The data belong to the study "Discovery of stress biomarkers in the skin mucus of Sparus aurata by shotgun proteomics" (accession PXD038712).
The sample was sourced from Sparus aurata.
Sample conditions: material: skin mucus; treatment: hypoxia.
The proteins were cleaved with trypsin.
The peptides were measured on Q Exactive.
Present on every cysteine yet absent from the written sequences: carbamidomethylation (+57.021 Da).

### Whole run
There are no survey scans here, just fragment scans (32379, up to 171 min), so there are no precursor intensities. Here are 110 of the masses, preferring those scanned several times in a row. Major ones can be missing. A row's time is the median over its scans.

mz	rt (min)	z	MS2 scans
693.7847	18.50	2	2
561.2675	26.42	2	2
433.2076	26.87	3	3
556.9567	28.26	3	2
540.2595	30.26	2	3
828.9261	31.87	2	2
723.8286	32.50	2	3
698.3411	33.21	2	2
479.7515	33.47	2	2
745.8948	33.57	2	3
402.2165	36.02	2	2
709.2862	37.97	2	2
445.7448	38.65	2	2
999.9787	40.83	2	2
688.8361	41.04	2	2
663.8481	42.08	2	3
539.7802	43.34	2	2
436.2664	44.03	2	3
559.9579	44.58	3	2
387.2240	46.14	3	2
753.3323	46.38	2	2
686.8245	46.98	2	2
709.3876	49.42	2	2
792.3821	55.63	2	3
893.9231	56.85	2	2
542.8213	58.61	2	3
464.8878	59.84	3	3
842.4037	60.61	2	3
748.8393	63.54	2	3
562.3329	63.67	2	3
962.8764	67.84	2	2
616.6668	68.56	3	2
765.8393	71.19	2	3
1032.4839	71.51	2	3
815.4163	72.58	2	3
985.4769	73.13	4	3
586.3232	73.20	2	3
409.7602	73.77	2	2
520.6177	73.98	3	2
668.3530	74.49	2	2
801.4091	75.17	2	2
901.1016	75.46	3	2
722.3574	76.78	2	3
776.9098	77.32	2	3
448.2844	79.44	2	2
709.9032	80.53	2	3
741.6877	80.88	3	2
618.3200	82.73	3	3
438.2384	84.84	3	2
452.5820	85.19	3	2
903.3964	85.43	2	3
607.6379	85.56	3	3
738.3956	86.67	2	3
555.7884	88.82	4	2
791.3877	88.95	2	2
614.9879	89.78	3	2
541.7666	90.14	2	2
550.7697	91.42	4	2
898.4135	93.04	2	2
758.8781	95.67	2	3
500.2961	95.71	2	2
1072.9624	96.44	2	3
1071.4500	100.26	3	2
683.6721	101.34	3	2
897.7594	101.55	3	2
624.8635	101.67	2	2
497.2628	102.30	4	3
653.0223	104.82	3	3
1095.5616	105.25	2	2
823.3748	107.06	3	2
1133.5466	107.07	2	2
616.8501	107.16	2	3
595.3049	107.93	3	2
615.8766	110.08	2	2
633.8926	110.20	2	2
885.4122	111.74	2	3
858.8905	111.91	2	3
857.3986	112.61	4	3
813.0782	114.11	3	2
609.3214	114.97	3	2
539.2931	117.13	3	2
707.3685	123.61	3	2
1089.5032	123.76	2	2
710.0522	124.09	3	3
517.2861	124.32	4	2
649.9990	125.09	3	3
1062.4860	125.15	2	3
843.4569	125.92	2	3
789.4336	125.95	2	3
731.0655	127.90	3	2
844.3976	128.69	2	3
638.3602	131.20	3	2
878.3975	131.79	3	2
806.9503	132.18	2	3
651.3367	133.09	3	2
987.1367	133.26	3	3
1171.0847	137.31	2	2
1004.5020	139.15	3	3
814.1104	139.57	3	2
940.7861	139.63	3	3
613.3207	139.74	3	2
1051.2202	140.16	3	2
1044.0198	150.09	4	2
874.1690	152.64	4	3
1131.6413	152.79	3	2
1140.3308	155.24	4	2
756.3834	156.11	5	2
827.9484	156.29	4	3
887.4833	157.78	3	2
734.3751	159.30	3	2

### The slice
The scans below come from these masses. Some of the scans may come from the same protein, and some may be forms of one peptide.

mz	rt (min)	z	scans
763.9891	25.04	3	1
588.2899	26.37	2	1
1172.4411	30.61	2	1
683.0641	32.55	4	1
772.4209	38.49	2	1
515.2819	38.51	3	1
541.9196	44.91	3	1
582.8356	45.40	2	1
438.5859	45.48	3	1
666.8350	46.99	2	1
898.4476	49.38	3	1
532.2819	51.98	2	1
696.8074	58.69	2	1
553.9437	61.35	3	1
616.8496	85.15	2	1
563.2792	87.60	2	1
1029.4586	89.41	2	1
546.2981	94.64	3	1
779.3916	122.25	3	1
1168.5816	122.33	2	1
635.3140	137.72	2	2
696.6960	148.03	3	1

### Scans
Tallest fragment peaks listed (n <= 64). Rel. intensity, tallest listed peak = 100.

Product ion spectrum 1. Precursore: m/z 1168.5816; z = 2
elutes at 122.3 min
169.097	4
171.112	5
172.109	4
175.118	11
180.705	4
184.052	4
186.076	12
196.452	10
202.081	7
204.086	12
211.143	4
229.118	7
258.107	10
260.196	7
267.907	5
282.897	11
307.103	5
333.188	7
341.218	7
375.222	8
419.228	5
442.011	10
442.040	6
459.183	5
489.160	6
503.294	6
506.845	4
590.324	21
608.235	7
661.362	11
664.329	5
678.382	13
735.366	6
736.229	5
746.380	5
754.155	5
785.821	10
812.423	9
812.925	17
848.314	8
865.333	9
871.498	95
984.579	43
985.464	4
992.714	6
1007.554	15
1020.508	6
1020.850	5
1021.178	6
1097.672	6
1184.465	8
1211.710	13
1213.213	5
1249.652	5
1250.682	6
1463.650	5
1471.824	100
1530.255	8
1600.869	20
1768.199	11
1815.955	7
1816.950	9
Peak annotations: 175.118 -> y1 +R; 503.294 -> y4 +SQI; 590.324 -> y5 +S; 661.362 -> y6 +A; 871.498 -> y8 +PL; 984.579 -> y9 +L; 1097.672 -> y10 +I; 1211.710 -> y11 +N; 1471.824 -> y13 +PY; 1600.869 -> y14 +E; 1815.955 -> y16 +SQ; 608.235 -> b6; 865.333 -> b8 +QE; 258.107 -> b3-H2O; 848.314 -> b8-NH3; 202.081 -> int NS; 211.143 -> int LP; 341.218 -> int NIL; 459.183 -> int NSQE; 1816.950 -> y16 M+1
Sequence: SSTMNSQEPYNILPLASSQIR - confident

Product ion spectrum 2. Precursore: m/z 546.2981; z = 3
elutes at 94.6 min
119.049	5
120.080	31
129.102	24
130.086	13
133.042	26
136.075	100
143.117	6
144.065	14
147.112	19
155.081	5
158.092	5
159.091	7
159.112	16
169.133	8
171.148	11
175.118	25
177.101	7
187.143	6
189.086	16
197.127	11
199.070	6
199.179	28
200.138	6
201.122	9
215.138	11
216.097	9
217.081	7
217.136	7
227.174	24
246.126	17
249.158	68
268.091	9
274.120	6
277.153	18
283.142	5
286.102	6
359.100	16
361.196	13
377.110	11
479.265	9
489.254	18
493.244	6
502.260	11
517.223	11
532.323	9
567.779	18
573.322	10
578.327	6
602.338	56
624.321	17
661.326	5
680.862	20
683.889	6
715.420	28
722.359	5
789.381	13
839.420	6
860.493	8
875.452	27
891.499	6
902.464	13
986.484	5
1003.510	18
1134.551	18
Peak annotations: 147.112 -> y1 +K; 661.326 -> y5; 789.381 -> y6 +Q; 902.464 -> y7 +L; 1003.510 -> y8 +T; 502.260 -> y8^2; 1134.551 -> y9 +M; 567.779 -> y9^2; 624.321 -> y10^2 +L; 680.862 -> y11^2 +L; 277.153 -> b2 +YI; 129.102 -> y1-H2O; 130.086 -> y1-NH3; 986.484 -> y8-NH3; 249.158 -> a2; 136.075 -> imm Y
Sequence: YILLMTLQDRNEK - confident

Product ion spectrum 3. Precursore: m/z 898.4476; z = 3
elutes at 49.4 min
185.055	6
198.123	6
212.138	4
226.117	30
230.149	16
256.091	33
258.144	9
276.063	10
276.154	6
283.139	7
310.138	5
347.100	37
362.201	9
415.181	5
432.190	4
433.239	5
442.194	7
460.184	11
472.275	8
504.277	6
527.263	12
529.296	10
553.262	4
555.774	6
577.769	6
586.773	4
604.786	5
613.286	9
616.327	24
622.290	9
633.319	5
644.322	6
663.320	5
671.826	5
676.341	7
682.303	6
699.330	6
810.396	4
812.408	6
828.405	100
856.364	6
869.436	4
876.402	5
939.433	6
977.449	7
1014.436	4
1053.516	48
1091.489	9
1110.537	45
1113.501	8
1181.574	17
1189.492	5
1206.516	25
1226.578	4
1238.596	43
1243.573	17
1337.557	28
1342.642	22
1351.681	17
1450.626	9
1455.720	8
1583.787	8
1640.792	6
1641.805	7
Peak annotations: 276.154 -> y2 +EK; 472.275 -> y4 +PV; 529.296 -> y5 +G; 616.327 -> y6 +S; 828.405 -> y8 +PD; 1053.516 -> y10 +PQ; 527.263 -> y10^2; 1110.537 -> y11 +G; 555.774 -> y11^2; 1181.574 -> y12 +A; 1238.596 -> y13 +G; 1351.681 -> y14 +I; 676.341 -> y14^2; 230.149 -> b2 +TK; 644.322 -> b6; 869.436 -> b8 +PQ; 586.773 -> b11^2 +TDS; 1243.573 -> b12 +A; 622.290 -> b12^2; 1342.642 -> b13 +V; 671.826 -> b13^2; 1455.720 -> b14 +I; 1583.787 -> b16 +GA; 1640.792 -> b17 +G; 258.144 -> y2-H2O; 810.396 -> y8-H2O; 939.433 -> y9-NH3; 212.138 -> b2-H2O; 577.769 -> b11-H2O^2; 613.286 -> b12-H2O^2; 198.123 -> int PQ-CO; 226.117 -> int PQ; 283.139 -> int GPQ; 415.181 -> int PTES; 442.194 -> int ESPQ; 553.262 -> int PDSGPV; 1641.805 -> b17 M+1
Sequence: TKPTESPQTDSAVIGAGPQPDSGPVEK - confident
Probably co-isolated: DCALMDNTQDEAASQK/2 at m/z 898.87, with 276.063 -> b2; 347.100 -> b3; 362.201 -> y3; 433.239 -> y4; 460.184 -> b4; 504.277 -> y5; 633.319 -> y6; 876.402 -> y8; 977.449 -> y9; 1091.489 -> y10; 1206.516 -> y11; 1337.557 -> y12

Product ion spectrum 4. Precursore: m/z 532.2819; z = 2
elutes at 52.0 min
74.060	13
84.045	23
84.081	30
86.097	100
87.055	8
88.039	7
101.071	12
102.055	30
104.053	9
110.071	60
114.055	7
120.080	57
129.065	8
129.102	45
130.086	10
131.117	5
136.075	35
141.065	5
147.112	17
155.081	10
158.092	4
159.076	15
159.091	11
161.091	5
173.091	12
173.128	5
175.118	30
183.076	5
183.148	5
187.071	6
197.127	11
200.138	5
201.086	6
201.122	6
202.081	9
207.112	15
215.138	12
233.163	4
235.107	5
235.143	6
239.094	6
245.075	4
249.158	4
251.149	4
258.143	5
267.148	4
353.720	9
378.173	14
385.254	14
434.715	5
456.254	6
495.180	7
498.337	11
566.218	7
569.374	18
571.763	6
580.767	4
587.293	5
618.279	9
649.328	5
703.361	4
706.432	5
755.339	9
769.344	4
Peak annotations: 175.118 -> y1 +R; 385.254 -> y3 +PL; 498.337 -> y4 +L; 569.374 -> y5 +A; 706.432 -> y6 +H; 353.720 -> y6^2; 114.055 -> b1 +(ac)-A; 495.180 -> b4 +EDH; 566.218 -> b5 +A; 158.092 -> y1-NH3; 84.045 -> imm E-H2O; 86.097 -> imm L/I; 88.039 -> imm D; 102.055 -> imm E; 110.071 -> imm H
Sequence: (ac)-AEDHALPLR - confident

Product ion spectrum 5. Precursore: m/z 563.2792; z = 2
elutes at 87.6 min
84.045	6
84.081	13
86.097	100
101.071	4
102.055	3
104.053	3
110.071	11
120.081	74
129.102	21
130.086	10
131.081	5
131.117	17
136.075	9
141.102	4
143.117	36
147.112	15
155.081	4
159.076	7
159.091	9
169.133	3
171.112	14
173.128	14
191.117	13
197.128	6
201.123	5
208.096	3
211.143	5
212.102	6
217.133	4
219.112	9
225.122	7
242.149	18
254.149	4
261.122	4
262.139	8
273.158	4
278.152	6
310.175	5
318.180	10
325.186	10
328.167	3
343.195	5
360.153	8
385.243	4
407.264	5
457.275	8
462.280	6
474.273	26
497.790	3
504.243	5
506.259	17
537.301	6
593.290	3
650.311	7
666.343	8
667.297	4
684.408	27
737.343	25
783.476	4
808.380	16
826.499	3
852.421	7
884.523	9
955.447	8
Peak annotations: 147.112 -> y1 +K; 262.139 -> y2 +D; 506.259 -> y4 +PF; 593.290 -> y5 +S; 650.311 -> y6 +G; 737.343 -> y7 +S; 808.380 -> y8 +A; 955.447 -> y9 +F; 171.112 -> b2 +GI; 318.180 -> b3 +F; 129.102 -> y1-H2O; 130.086 -> y1-NH3; 143.117 -> a2; 131.081 -> int AS-CO; 159.076 -> int AS; 191.117 -> int FA-CO; 219.112 -> int FA; 360.153 -> int PFD; 84.081 -> imm K-NH3; 86.097 -> imm L/I; 120.081 -> imm F
Sequence: GIFASGSPFDK - fairly confident
Probably co-isolated: LQTVPLPVMK/2 at m/z 563.34, with 242.149 -> b2; 278.152 -> y2; 343.195 -> b3; 474.273 -> y4; 684.408 -> y6; 783.476 -> y7; 884.523 -> y8

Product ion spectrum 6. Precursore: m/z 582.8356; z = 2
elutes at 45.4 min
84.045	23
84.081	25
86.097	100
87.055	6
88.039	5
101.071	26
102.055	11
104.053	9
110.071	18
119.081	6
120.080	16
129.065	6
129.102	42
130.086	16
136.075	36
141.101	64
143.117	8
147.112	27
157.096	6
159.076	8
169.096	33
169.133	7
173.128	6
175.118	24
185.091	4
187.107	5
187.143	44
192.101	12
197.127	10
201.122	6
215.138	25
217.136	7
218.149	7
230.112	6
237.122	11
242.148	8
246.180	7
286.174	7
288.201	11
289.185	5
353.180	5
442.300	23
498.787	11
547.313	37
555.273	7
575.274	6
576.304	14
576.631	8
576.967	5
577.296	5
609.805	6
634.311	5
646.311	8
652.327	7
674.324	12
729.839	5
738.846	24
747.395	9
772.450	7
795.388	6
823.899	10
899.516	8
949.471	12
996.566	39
Peak annotations: 147.112 -> y1 +K; 246.180 -> y2 +V; 442.300 -> y4 +PV; 899.516 -> y8; 996.566 -> y9 +P; 498.787 -> y9^2; 547.313 -> y10^2 +P; 169.096 -> b2 +AP; 353.180 -> b4 +PS; 129.102 -> y1-H2O; 130.086 -> y1-NH3; 577.296 -> b6-H2O; 141.101 -> a2; 555.273 -> int PSELQ; 652.327 -> int PPSELQ; 84.045 -> imm E-H2O; 84.081 -> imm K-NH3; 86.097 -> imm L/I; 101.071 -> imm Q; 102.055 -> imm E
Sequence: APPSELQPVVK - confident

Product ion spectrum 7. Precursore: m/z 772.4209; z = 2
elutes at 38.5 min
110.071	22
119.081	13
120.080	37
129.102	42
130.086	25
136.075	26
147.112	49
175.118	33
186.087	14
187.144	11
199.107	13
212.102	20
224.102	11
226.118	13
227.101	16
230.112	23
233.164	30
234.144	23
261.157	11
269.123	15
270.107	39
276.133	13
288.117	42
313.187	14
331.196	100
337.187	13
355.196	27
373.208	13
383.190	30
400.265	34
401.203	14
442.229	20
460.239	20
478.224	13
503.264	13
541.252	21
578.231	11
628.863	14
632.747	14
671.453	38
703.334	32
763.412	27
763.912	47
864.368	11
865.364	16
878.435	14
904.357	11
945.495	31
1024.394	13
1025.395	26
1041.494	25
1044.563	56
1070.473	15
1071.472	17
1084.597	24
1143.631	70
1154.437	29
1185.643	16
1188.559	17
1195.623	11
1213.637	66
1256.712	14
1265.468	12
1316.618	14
Peak annotations: 147.112 -> y1 +K; 234.144 -> y2 +S; 331.196 -> y3 +P; 460.239 -> y4 +E; 945.495 -> y8; 1044.563 -> y9 +V; 1143.631 -> y10 +V; 1256.712 -> y11 +I; 628.863 -> y11^2; 288.117 -> b3 +EGT; 401.203 -> b4 +I; 1084.597 -> b10; 1213.637 -> b11 +E; 129.102 -> y1-H2O; 130.086 -> y1-NH3; 313.187 -> y3-H2O; 442.229 -> y4-H2O; 270.107 -> b3-H2O; 383.190 -> b4-H2O; 1195.623 -> b11-H2O; 373.208 -> a4; 1185.643 -> a11; 763.412 -> parent-H2O^2; 199.107 -> int EP-CO; 227.101 -> int EP; 763.912 -> parent-H2O^2 M+1
Sequence: EGTIVVTRVEEPSK - confident

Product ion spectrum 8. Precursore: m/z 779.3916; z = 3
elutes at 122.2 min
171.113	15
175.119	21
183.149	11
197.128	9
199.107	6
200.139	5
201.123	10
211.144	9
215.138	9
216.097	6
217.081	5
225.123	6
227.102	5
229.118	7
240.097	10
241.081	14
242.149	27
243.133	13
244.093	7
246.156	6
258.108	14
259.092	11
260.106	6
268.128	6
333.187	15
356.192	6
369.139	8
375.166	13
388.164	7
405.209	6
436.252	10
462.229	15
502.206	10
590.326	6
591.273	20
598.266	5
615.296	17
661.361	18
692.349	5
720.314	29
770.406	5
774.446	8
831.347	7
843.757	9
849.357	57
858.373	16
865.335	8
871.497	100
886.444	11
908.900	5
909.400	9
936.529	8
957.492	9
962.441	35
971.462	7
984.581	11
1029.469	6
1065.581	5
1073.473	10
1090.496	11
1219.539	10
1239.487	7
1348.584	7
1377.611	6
The same neutral mass as scan 1, at another charge and at about the same time. Recurring here: that scan's b8, y1, y5, y6, y8 and y9.
Peak annotations: 175.119 -> y1 +R; 590.326 -> y5; 661.361 -> y6 +A; 774.446 -> y7 +L; 871.497 -> y8 +P; 436.252 -> y8^2; 984.581 -> y9 +L; 865.335 -> b8; 1239.487 -> b11 +PYN; 258.108 -> b3-H2O; 375.166 -> int PYN
Sequence: SSTMNSQEPYNILPLASSQIR - fairly confident

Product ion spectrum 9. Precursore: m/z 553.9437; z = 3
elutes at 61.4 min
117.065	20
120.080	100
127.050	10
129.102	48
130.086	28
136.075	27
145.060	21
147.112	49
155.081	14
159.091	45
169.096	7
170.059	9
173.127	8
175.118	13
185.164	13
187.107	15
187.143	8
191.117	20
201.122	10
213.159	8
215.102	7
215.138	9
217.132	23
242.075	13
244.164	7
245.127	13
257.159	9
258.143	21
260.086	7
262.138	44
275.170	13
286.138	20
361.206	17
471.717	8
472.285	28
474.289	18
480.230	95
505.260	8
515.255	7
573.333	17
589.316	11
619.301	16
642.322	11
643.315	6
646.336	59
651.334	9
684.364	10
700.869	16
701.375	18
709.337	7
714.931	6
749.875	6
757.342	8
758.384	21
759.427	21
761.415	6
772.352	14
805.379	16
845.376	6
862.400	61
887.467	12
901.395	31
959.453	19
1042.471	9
Peak annotations: 147.112 -> y1 +K; 262.138 -> y2 +D; 361.206 -> y3 +V; 474.289 -> y4 +L; 589.316 -> y5 +D; 646.336 -> y6 +G; 759.427 -> y7 +L; 651.334 -> y11^2; 700.869 -> y12^2 +V; 758.384 -> y13^2 +D; 145.060 -> b2 +GS; 260.086 -> b3 +D; 515.255 -> b5 +VR; 643.315 -> b6 +Q; 772.352 -> b7 +E; 901.395 -> b8 +E; 129.102 -> y1-H2O; 130.086 -> y1-NH3; 749.875 -> y13-NH3^2; 127.050 -> b2-H2O; 242.075 -> b3-H2O; 117.065 -> a2; 286.138 -> int LGD; 701.375 -> y12^2 M+1
Sequence: GSDVRQEELGDLVDK - confident
Probably co-isolated: FPGWNTEQK/2 at m/z 553.77, with 245.127 -> b2; 275.170 -> y2; 505.260 -> y4; 619.301 -> y5; 805.379 -> y6; 862.400 -> y7; 959.453 -> y8

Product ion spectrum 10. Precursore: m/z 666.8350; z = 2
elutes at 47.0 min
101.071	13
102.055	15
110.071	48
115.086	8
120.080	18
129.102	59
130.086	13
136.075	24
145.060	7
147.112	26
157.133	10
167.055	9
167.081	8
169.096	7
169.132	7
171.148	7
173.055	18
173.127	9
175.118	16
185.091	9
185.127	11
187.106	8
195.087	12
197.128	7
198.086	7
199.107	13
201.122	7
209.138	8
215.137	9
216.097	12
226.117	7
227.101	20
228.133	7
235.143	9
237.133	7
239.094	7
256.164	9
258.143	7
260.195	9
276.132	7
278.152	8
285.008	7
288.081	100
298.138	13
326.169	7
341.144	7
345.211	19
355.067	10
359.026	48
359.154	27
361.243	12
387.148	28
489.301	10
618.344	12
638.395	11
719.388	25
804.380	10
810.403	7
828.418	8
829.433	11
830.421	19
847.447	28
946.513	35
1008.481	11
Peak annotations: 147.112 -> y1 +K; 260.195 -> y2 +L; 361.243 -> y3 +T; 489.301 -> y5 +GA; 618.344 -> y6 +E; 719.388 -> y7 +T; 847.447 -> y8 +Q; 946.513 -> y9 +V; 173.055 -> b2 +DG; 288.081 -> b3 +D; 387.148 -> b4 +V; 129.102 -> y1-H2O; 130.086 -> y1-NH3; 829.433 -> y8-H2O; 830.421 -> y8-NH3; 145.060 -> a2; 359.154 -> a4; 101.071 -> imm Q; 102.055 -> imm E
Sequence: DGDVVQTEGATLK - confident

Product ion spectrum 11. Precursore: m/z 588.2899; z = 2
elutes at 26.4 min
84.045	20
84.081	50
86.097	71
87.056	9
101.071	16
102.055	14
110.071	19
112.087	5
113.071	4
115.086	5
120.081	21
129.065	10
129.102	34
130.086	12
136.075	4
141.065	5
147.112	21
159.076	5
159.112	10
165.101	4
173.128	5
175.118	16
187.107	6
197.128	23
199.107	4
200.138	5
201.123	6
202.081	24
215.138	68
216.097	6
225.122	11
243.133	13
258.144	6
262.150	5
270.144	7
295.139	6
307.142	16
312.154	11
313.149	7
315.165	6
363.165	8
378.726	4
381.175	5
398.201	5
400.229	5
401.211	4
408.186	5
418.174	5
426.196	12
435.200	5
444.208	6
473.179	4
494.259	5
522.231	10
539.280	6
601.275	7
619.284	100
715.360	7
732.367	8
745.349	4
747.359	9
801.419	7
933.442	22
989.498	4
Peak annotations: 147.112 -> y1 +K; 307.142 -> y2 +C; 435.200 -> y3 +Q; 522.231 -> y4 +S; 619.284 -> y5 +P; 732.367 -> y6 +I; 933.442 -> y8 +SN; 243.133 -> b2 +EI; 444.208 -> b4 +SN; 129.102 -> y1-H2O; 130.086 -> y1-NH3; 418.174 -> y3-NH3; 601.275 -> y5-H2O; 225.122 -> b2-H2O; 312.154 -> b3-H2O; 426.196 -> b4-H2O; 539.280 -> b5-H2O; 102.055 -> a1; 215.138 -> a2; 173.128 -> int IS-CO; 201.123 -> int IS; 202.081 -> int SN; 216.097 -> int SQ; 295.139 -> int PSQ-H2O; 313.149 -> int PSQ; 315.165 -> int ISN; 473.179 -> int PSQC; 84.045 -> imm E-H2O; 84.081 -> imm K-NH3; 86.097 -> imm L/I; 87.056 -> imm N; 101.071 -> imm Q
Sequence: EISNIPSQCK - confident

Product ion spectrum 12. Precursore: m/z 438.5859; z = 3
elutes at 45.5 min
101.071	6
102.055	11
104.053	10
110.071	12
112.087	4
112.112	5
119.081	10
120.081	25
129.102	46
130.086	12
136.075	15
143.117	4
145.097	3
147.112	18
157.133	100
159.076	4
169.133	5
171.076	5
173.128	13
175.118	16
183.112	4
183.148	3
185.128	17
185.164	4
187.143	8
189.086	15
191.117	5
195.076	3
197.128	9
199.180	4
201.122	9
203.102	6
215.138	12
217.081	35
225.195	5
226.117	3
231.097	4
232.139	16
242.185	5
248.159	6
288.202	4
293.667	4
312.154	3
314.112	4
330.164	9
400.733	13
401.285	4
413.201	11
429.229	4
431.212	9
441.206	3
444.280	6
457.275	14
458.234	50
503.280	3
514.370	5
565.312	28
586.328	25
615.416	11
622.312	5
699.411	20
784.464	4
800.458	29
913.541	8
Peak annotations: 175.118 -> y1 +R; 232.139 -> y2 +G; 458.234 -> y4 +PE; 586.328 -> y5 +K; 293.667 -> y5^2; 699.411 -> y6 +L; 800.458 -> y7 +T; 400.733 -> y7^2; 913.541 -> y8 +I; 457.275 -> y8^2; 565.312 -> y10^2 +SE; 185.128 -> b2 +AI; 441.206 -> y4-NH3; 157.133 -> a2; 173.128 -> int IS-CO; 183.112 -> int IS-H2O; 187.143 -> int IT-CO; 189.086 -> int SE-CO; 197.128 -> int IT-H2O; 201.122 -> int IS; 215.138 -> int IT; 217.081 -> int SE; 242.185 -> int LK; 312.154 -> int ISE-H2O; 330.164 -> int ISE; 431.212 -> int SEIT; 102.055 -> imm E; 112.087 -> imm R-NH3
Sequence: AISEITLKPEGR - confident

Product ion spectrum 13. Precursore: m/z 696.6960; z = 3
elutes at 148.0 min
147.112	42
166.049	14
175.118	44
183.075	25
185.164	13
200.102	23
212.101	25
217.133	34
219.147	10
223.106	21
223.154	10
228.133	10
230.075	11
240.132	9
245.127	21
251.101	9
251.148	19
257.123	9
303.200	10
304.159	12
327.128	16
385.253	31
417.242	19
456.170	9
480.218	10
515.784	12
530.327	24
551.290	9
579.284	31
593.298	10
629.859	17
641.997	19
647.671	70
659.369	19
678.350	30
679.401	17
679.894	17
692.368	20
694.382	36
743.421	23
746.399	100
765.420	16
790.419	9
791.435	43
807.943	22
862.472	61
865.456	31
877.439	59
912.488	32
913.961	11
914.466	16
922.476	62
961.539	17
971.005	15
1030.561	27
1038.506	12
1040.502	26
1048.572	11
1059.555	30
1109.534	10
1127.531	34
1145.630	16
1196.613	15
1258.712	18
Peak annotations: 175.118 -> y1 +R; 304.159 -> y2 +E; 417.242 -> y3 +L; 530.327 -> y4 +L; 659.369 -> y5 +E; 746.399 -> y6 +S; 877.439 -> y7 +M; 1040.502 -> y8 +Y; 1127.531 -> y9 +S; 228.133 -> b3 +AGV; 480.218 -> b5 +DH; 579.284 -> b6 +V; 678.350 -> b7 +V; 791.435 -> b8 +L; 862.472 -> b9 +A; 961.539 -> b10 +V; 1048.572 -> b11 +S; 1030.561 -> b11-H2O; 515.784 -> b11-H2O^2; 551.290 -> a6; 223.106 -> int SY-CO; 251.101 -> int SY
Sequence: AGVDHVVLAVSYMSELLER - confident

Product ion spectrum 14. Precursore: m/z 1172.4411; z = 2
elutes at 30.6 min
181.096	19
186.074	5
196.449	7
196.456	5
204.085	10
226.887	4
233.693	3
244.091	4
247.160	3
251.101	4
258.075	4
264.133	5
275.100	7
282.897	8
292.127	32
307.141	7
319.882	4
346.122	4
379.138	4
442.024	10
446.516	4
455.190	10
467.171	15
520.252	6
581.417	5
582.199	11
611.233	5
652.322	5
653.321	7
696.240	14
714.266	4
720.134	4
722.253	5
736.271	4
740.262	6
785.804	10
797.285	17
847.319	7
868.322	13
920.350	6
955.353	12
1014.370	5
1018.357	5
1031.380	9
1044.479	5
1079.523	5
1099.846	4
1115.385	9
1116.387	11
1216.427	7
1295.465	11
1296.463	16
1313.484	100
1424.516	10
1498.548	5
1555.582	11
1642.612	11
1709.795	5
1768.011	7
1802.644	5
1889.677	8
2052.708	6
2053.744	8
Peak annotations: 307.141 -> y2 +CK; 467.171 -> y3 +C; 582.199 -> y4 +D; 696.240 -> y5 +N; 797.285 -> y6 +T; 868.322 -> y7 +A; 955.353 -> y8 +S; 1115.385 -> y9 +C; 1216.427 -> y10 +T; 1313.484 -> y11 +P; 1498.548 -> y13 +GQ; 1555.582 -> y14 +G; 1642.612 -> y15 +S; 1802.644 -> y16 +C; 1889.677 -> y17 +S; 292.127 -> b2 +YQ; 455.190 -> b3 +Y; 1031.380 -> b9; 1295.465 -> y11-H2O; 1296.463 -> y11-NH3; 1424.516 -> y12-NH3; 1018.357 -> y18-NH3^2; 275.100 -> b2-NH3; 264.133 -> a2; 251.101 -> int YS; 1116.387 -> y9 M+1
Sequence: YQYSCSGGQPTCSATNDCCK - confident

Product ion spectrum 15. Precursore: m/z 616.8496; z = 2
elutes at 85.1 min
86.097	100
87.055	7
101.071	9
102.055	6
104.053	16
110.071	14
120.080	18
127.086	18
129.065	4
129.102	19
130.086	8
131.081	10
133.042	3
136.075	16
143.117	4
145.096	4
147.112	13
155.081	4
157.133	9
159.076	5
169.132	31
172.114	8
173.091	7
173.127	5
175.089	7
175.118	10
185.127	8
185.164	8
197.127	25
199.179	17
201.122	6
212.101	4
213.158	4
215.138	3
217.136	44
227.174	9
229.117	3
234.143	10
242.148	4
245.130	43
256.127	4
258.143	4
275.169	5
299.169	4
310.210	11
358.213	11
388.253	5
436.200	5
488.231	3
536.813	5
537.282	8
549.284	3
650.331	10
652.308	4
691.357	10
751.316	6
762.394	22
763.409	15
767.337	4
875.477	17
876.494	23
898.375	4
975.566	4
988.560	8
Peak annotations: 147.112 -> y1 +K; 275.169 -> y2 +Q; 388.253 -> y3 +L; 691.357 -> y6 +STD; 762.394 -> y7 +A; 875.477 -> y8 +I; 988.560 -> y9 +I; 245.130 -> b2 +ML; 358.213 -> b3 +I; 129.102 -> y1-H2O; 130.086 -> y1-NH3; 258.143 -> y2-NH3; 217.136 -> a2; 131.081 -> int AS-CO; 157.133 -> int IA-CO; 159.076 -> int AS; 185.127 -> int IA; 199.179 -> int LI-CO; 201.122 -> int DL-CO; 227.174 -> int LI; 229.117 -> int DL; 242.148 -> int LQ; 86.097 -> imm L/I; 101.071 -> imm Q; 104.053 -> imm M
Sequence: MLIIASTDLQK - confident

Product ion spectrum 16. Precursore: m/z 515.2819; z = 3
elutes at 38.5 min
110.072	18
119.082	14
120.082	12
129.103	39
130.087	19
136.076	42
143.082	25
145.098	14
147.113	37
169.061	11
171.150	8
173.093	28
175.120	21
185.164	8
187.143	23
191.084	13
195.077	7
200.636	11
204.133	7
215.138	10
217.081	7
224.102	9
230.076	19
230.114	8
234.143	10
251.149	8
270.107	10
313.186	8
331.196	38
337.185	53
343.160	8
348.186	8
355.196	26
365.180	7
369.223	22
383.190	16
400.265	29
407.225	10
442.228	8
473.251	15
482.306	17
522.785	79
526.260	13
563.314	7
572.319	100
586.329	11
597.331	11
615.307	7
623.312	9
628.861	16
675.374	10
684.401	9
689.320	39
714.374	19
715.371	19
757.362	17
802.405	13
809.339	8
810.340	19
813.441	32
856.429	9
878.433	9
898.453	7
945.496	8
Same neutral mass as scan 7, in a different charge state and at about the same time. Shared peaks include scan 7's y1, y2, y3, y8 and y11^2.
Peak annotations: 147.113 -> y1 +K; 234.143 -> y2 +S; 331.196 -> y3 +P; 945.496 -> y8; 473.251 -> y8^2; 522.785 -> y9^2 +V; 572.319 -> y10^2 +V; 628.861 -> y11^2 +I; 129.103 -> y1-H2O; 130.087 -> y1-NH3; 313.186 -> y3-H2O; 442.228 -> y4-H2O; 563.314 -> y10-H2O^2; 169.061 -> b2-H2O; 270.107 -> b3-H2O; 383.190 -> b4-H2O
Sequence: EGTIVVTRVEEPSK - confident

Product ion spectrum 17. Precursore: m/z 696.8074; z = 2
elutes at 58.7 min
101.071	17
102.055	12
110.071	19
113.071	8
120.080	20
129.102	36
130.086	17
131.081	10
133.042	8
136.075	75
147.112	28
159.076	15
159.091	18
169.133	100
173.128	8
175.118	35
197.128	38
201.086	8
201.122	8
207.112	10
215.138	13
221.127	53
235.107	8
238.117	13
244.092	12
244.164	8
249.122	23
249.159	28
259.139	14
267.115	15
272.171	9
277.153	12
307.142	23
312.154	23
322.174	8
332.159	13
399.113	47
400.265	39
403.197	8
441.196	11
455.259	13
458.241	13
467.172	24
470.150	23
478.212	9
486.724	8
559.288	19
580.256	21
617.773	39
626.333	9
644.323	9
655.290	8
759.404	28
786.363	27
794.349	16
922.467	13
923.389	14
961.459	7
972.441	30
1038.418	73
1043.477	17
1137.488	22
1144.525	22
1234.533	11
Peak annotations: 147.112 -> y1 +K; 307.142 -> y2 +C; 467.172 -> y3 +C; 580.256 -> y4 +L; 794.349 -> y6 +VD; 923.389 -> y7 +E; 1038.418 -> y8 +D; 1137.488 -> y9 +V; 1234.533 -> y10 +P; 617.773 -> y10^2; 159.076 -> b2 +GT; 129.102 -> y1-H2O; 130.086 -> y1-NH3; 238.117 -> b3-H2O; 131.081 -> a2; 312.154 -> int PVD; 441.196 -> int PVDE; 655.290 -> int PVDEVD; 102.055 -> imm E; 133.042 -> imm C(cam)
Sequence: GTPVDEVDLCCK - confident
Probably co-isolated: TFTAWCNSHLR/2 at m/z 696.83, with 175.118 -> y1; 249.122 -> b2; 626.333 -> y5; 786.363 -> y6; 972.441 -> y7; 1043.477 -> y8; 1144.525 -> y9

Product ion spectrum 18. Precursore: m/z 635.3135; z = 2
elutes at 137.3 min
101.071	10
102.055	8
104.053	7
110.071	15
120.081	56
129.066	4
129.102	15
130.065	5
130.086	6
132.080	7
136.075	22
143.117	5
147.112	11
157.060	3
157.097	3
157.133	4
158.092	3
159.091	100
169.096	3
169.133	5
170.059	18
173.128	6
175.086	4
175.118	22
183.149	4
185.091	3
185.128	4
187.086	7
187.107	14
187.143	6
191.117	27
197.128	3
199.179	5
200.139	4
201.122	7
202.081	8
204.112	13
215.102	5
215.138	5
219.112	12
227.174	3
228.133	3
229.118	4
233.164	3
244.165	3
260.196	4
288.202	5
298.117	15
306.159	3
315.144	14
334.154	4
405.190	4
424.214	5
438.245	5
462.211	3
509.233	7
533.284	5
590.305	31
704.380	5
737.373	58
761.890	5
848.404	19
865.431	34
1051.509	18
Peak annotations: 175.118 -> y1 +R; 288.202 -> y2 +I; 533.284 -> y4 +NM; 590.305 -> y5 +G; 737.373 -> y6 +F; 865.431 -> y7 +Q; 1051.509 -> y8 +W; 219.112 -> b2 +AF; 405.190 -> b3 +W; 158.092 -> y1-NH3; 848.404 -> y7-NH3; 191.117 -> a2; 306.159 -> int FW-CO; 315.144 -> int WQ; 334.154 -> int FW; 462.211 -> int FWQ; 101.071 -> imm Q; 104.053 -> imm M; 120.081 -> imm F; 159.091 -> imm W
Sequence: AFWQFGNMIR - confident

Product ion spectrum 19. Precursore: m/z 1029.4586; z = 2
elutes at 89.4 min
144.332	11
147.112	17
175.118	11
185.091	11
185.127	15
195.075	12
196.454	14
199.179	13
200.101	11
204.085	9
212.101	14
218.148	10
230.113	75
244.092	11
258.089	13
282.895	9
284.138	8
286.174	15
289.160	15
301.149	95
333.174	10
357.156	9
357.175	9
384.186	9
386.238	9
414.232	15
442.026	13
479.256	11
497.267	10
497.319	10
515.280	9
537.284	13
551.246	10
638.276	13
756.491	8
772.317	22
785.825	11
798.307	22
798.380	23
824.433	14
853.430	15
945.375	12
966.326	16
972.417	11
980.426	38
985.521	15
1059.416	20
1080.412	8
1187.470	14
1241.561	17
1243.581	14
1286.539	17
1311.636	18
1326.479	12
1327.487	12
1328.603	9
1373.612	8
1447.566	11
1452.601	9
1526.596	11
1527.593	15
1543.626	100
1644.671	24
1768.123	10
Peak annotations: 147.112 -> y1 +K; 218.148 -> y2 +A; 333.174 -> y3 +D; 551.246 -> y5 +SM; 638.276 -> y6 +S; 798.307 -> y7 +C; 945.375 -> y8 +F; 1059.416 -> y9 +N; 1187.470 -> y10 +Q; 1286.539 -> y11 +V; 1543.626 -> y13 +PC; 772.317 -> y13^2; 1644.671 -> y14 +T; 230.113 -> b2 +TQ; 301.149 -> b3 +A; 414.232 -> b4 +L; 515.280 -> b5 +T; 1526.596 -> y13-NH3; 212.101 -> b2-H2O; 497.267 -> b5-H2O; 1243.581 -> b11-NH3; 386.238 -> a4; 185.127 -> int AL; 200.101 -> int QA; 258.089 -> int PC; 286.174 -> int ALT; 357.156 -> int PCV; 1527.593 -> y13-NH3 M+1
Sequence: TQALTPCVQNFCSSMDAK - confident

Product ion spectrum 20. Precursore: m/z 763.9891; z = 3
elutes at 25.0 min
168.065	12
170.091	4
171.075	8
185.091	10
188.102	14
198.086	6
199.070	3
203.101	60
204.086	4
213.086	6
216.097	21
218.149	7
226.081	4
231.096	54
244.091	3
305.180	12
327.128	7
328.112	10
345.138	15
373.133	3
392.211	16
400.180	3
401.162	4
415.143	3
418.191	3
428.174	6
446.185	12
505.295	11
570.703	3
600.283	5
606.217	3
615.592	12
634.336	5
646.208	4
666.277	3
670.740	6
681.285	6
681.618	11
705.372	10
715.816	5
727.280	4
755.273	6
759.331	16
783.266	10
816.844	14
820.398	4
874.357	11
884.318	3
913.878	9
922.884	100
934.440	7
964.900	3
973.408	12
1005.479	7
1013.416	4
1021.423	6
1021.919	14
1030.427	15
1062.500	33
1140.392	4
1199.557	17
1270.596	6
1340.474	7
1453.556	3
Peak annotations: 218.149 -> y2 +AK; 305.180 -> y3 +S; 392.211 -> y4 +S; 505.295 -> y5 +L; 634.336 -> y6 +E; 705.372 -> y7 +A; 820.398 -> y8 +D; 934.440 -> y9 +N; 1005.479 -> y10 +A; 1062.500 -> y11 +G; 1199.557 -> y12 +H; 600.283 -> y12^2; 1270.596 -> y13 +A; 715.816 -> y14^2 +C; 759.331 -> y15^2 +S; 816.844 -> y16^2 +D; 874.357 -> y17^2 +D; 922.884 -> y18^2 +P; 973.408 -> y19^2 +T; 1030.427 -> y20^2 +N; 231.096 -> b2 +TE; 345.138 -> b3 +N; 446.185 -> b4 +T; 913.878 -> y18-H2O^2; 964.900 -> y19-NH3^2; 1021.423 -> y20-H2O^2; 1021.919 -> y20-NH3^2; 213.086 -> b2-H2O; 327.128 -> b3-H2O; 328.112 -> b3-NH3; 428.174 -> b4-H2O; 755.273 -> b7-H2O; 606.217 -> b11-NH3^2; 884.318 -> b17-H2O^2; 203.101 -> a2; 418.191 -> a4; 188.102 -> int NT-CO; 198.086 -> int NT-H2O; 216.097 -> int NT; 226.081 -> int EN-H2O; 244.091 -> int EN; 415.143 -> int PDDS; 646.208 -> int PDDSCA
Sequence: TENTPDDSCAHGANDAELSSAK - confident

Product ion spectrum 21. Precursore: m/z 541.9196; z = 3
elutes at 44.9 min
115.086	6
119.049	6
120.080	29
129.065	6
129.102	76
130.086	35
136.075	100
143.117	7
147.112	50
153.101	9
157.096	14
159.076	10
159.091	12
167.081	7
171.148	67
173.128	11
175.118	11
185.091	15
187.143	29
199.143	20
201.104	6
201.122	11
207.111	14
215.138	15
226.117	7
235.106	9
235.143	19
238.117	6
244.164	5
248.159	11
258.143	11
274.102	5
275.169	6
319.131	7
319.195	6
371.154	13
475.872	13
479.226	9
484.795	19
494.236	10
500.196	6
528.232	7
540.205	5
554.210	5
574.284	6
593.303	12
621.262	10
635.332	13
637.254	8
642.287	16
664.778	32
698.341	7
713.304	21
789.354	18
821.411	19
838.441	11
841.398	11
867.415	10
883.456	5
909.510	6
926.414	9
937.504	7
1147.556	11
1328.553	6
Peak annotations: 147.112 -> y1 +K; 248.159 -> y2 +T; 319.195 -> y3 +A; 479.226 -> y4 +C; 642.287 -> y5 +Y; 789.354 -> y6 +F; 926.414 -> y7 +H; 528.232 -> y8^2 +E; 621.262 -> y10^2 +AD; 1328.553 -> y11 +S; 664.778 -> y11^2; 713.304 -> y12^2 +P; 475.872 -> y12^3; 199.143 -> b2 +VV; 129.102 -> y1-H2O; 130.086 -> y1-NH3; 171.148 -> a2; 157.096 -> int PS-CO; 159.076 -> int SA; 167.081 -> int PS-H2O; 185.091 -> int PS; 274.102 -> int SAD; 371.154 -> int PSAD; 500.196 -> int PSADE; 637.254 -> int PSADEH; 120.080 -> imm F; 136.075 -> imm Y
Sequence: VVPSADEHFYCATK - confident

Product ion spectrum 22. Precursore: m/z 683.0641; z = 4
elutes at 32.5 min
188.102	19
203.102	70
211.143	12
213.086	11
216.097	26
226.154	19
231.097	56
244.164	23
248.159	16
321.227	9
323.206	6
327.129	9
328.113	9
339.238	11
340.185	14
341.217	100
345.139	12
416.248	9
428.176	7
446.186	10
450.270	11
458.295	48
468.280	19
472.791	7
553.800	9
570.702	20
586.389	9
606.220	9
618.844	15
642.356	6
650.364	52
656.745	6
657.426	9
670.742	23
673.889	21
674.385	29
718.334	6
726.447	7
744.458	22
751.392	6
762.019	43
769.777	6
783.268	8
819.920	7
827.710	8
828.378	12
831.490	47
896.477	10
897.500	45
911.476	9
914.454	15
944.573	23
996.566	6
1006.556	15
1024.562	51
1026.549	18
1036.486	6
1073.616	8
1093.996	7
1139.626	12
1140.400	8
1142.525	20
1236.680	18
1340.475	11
Against scan 20, this peptide measures about 439.28 Da heavier. Shared peaks include scan 20's b2, b3 and b4. Shifted by that mass: that scan's y2 to 657.426 (y6 here), y3 to 744.458 (y7 here), y4 to 831.490 (y8 here), y5 to 944.573 (y9 here), y6 to 1073.616 (y10 here).
Peak annotations: 248.159 -> y2 +TK; 458.295 -> y4 +PI; 586.389 -> y5 +K; 657.426 -> y6 +A; 744.458 -> y7 +S; 831.490 -> y8 +S; 416.248 -> y8^2; 944.573 -> y9 +L; 472.791 -> y9^2; 1073.616 -> y10 +E; 751.392 -> y15^2; 819.920 -> y16^2 +H; 1036.486 -> y20^2; 1093.996 -> y21^2 +D; 1142.525 -> y22^2 +P; 762.019 -> y22^3; 231.097 -> b2 +TE; 345.139 -> b3 +N; 446.186 -> b4 +T; 726.447 -> y7-H2O; 213.086 -> b2-H2O; 327.129 -> b3-H2O; 328.113 -> b3-NH3; 428.176 -> b4-H2O; 606.220 -> b11-NH3^2; 203.102 -> a2; 188.102 -> int NT-CO; 211.143 -> int PI; 216.097 -> int NT
Sequence: TENTPDDSCAHGANDAELSSAKPITK - confident
Probably co-isolated: KPLEPTASSLPPK/2 at m/z 682.89, with 226.154 -> b2; 244.164 -> y2; 339.238 -> b3; 341.217 -> y3; 468.280 -> b4; 897.500 -> y9; 911.476 -> b9; 1024.562 -> b10; 1026.549 -> y10; 1139.626 -> y11; 1236.680 -> y12

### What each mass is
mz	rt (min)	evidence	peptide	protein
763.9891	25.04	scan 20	TENTPDDSCAHGANDAELSSAK	Beta/gamma crystallin 'Greek key' domain-containing protein (A0A671WJC7)
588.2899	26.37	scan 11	EISNIPSQCK	EIF2B4
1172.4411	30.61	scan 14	YQYSCSGGQPTCSATNDCCK	Phospholipase A2 (A0A671U532)
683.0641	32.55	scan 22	TENTPDDSCAHGANDAELSSAKPITK	Beta/gamma crystallin 'Greek key' domain-containing protein (A0A671WJC7)
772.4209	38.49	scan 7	EGTIVVTRVEEPSK	GMPPB
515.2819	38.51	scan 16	EGTIVVTRVEEPSK	GMPPB
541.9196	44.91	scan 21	VVPSADEHFYCATK	DHRS11
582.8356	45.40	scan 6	APPSELQPVVK	EIF2B4
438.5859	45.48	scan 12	AISEITLKPEGR	Beta/gamma crystallin 'Greek key' domain-containing protein (A0A671WJC7)
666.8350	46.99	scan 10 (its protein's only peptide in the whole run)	DGDVVQTEGATLK	LACTB2 (rests on one peptide)
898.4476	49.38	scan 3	TKPTESPQTDSAVIGAGPQPDSGPVEK	Beta/gamma crystallin 'Greek key' domain-containing protein (A0A671WJC7)
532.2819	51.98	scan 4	(ac)-AEDHALPLR	COG1
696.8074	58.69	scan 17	GTPVDEVDLCCK	Phospholipase A2 (A0A671U532)
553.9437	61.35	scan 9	GSDVRQEELGDLVDK	HIP1R
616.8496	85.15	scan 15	MLIIASTDLQK	HIP1R
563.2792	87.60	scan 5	GIFASGSPFDK	ME3
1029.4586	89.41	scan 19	TQALTPCVQNFCSSMDAK	COG1
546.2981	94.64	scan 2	YILLMTLQDRNEK	ME3
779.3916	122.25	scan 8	SSTMNSQEPYNILPLASSQIR	COG1
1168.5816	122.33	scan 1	SSTMNSQEPYNILPLASSQIR	COG1
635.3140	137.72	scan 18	AFWQFGNMIR	Phospholipase A2 (A0A671U532)
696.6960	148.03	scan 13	AGVDHVVLAVSYMSELLER	GMPPB

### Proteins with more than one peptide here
- Scans 1, 4, 8 and 19: 3 peptides of Conserved oligomeric Golgi complex subunit 1 (COG1, A0A671UI04). These scans cover residues 2-10, 514-531 and 900-920 of its 993 residues.
- Scans 2 and 5: 2 peptides of Malic enzyme (ME3, A0A671V5N0). These scans cover residues 118-130 and 474-484 of its 615 residues.
- Scans 3, 12, 20 and 22: 4 peptides of Beta/gamma crystallin 'Greek key' domain-containing protein (A0A671WJC7). These scans cover residues 5-16 and 471-523 of its 1578 residues.
- Scans 6 and 11: 2 peptides of Translation initiation factor eIF2B subunit delta (EIF2B4, A0A671VAZ4). These scans cover residues 142-152 and 303-312 of its 543 residues.
- Scans 7, 13 and 16: 2 peptides of mannose-1-phosphate guanylyltransferase (GMPPB, A0A671XWE4). These scans cover residues 49-67 and 135-148 of its 365 residues.
- Scans 9 and 15: 2 peptides of Huntingtin-interacting protein 1-related protein (HIP1R, A0A671UVC0). These scans cover residues 782-796 and 838-848 of its 1069 residues.
- Scans 14, 17 and 18: 3 peptides of Phospholipase A2 (A0A671U532). These scans cover residues 21-30, 54-65 and 90-109 of its 139 residues.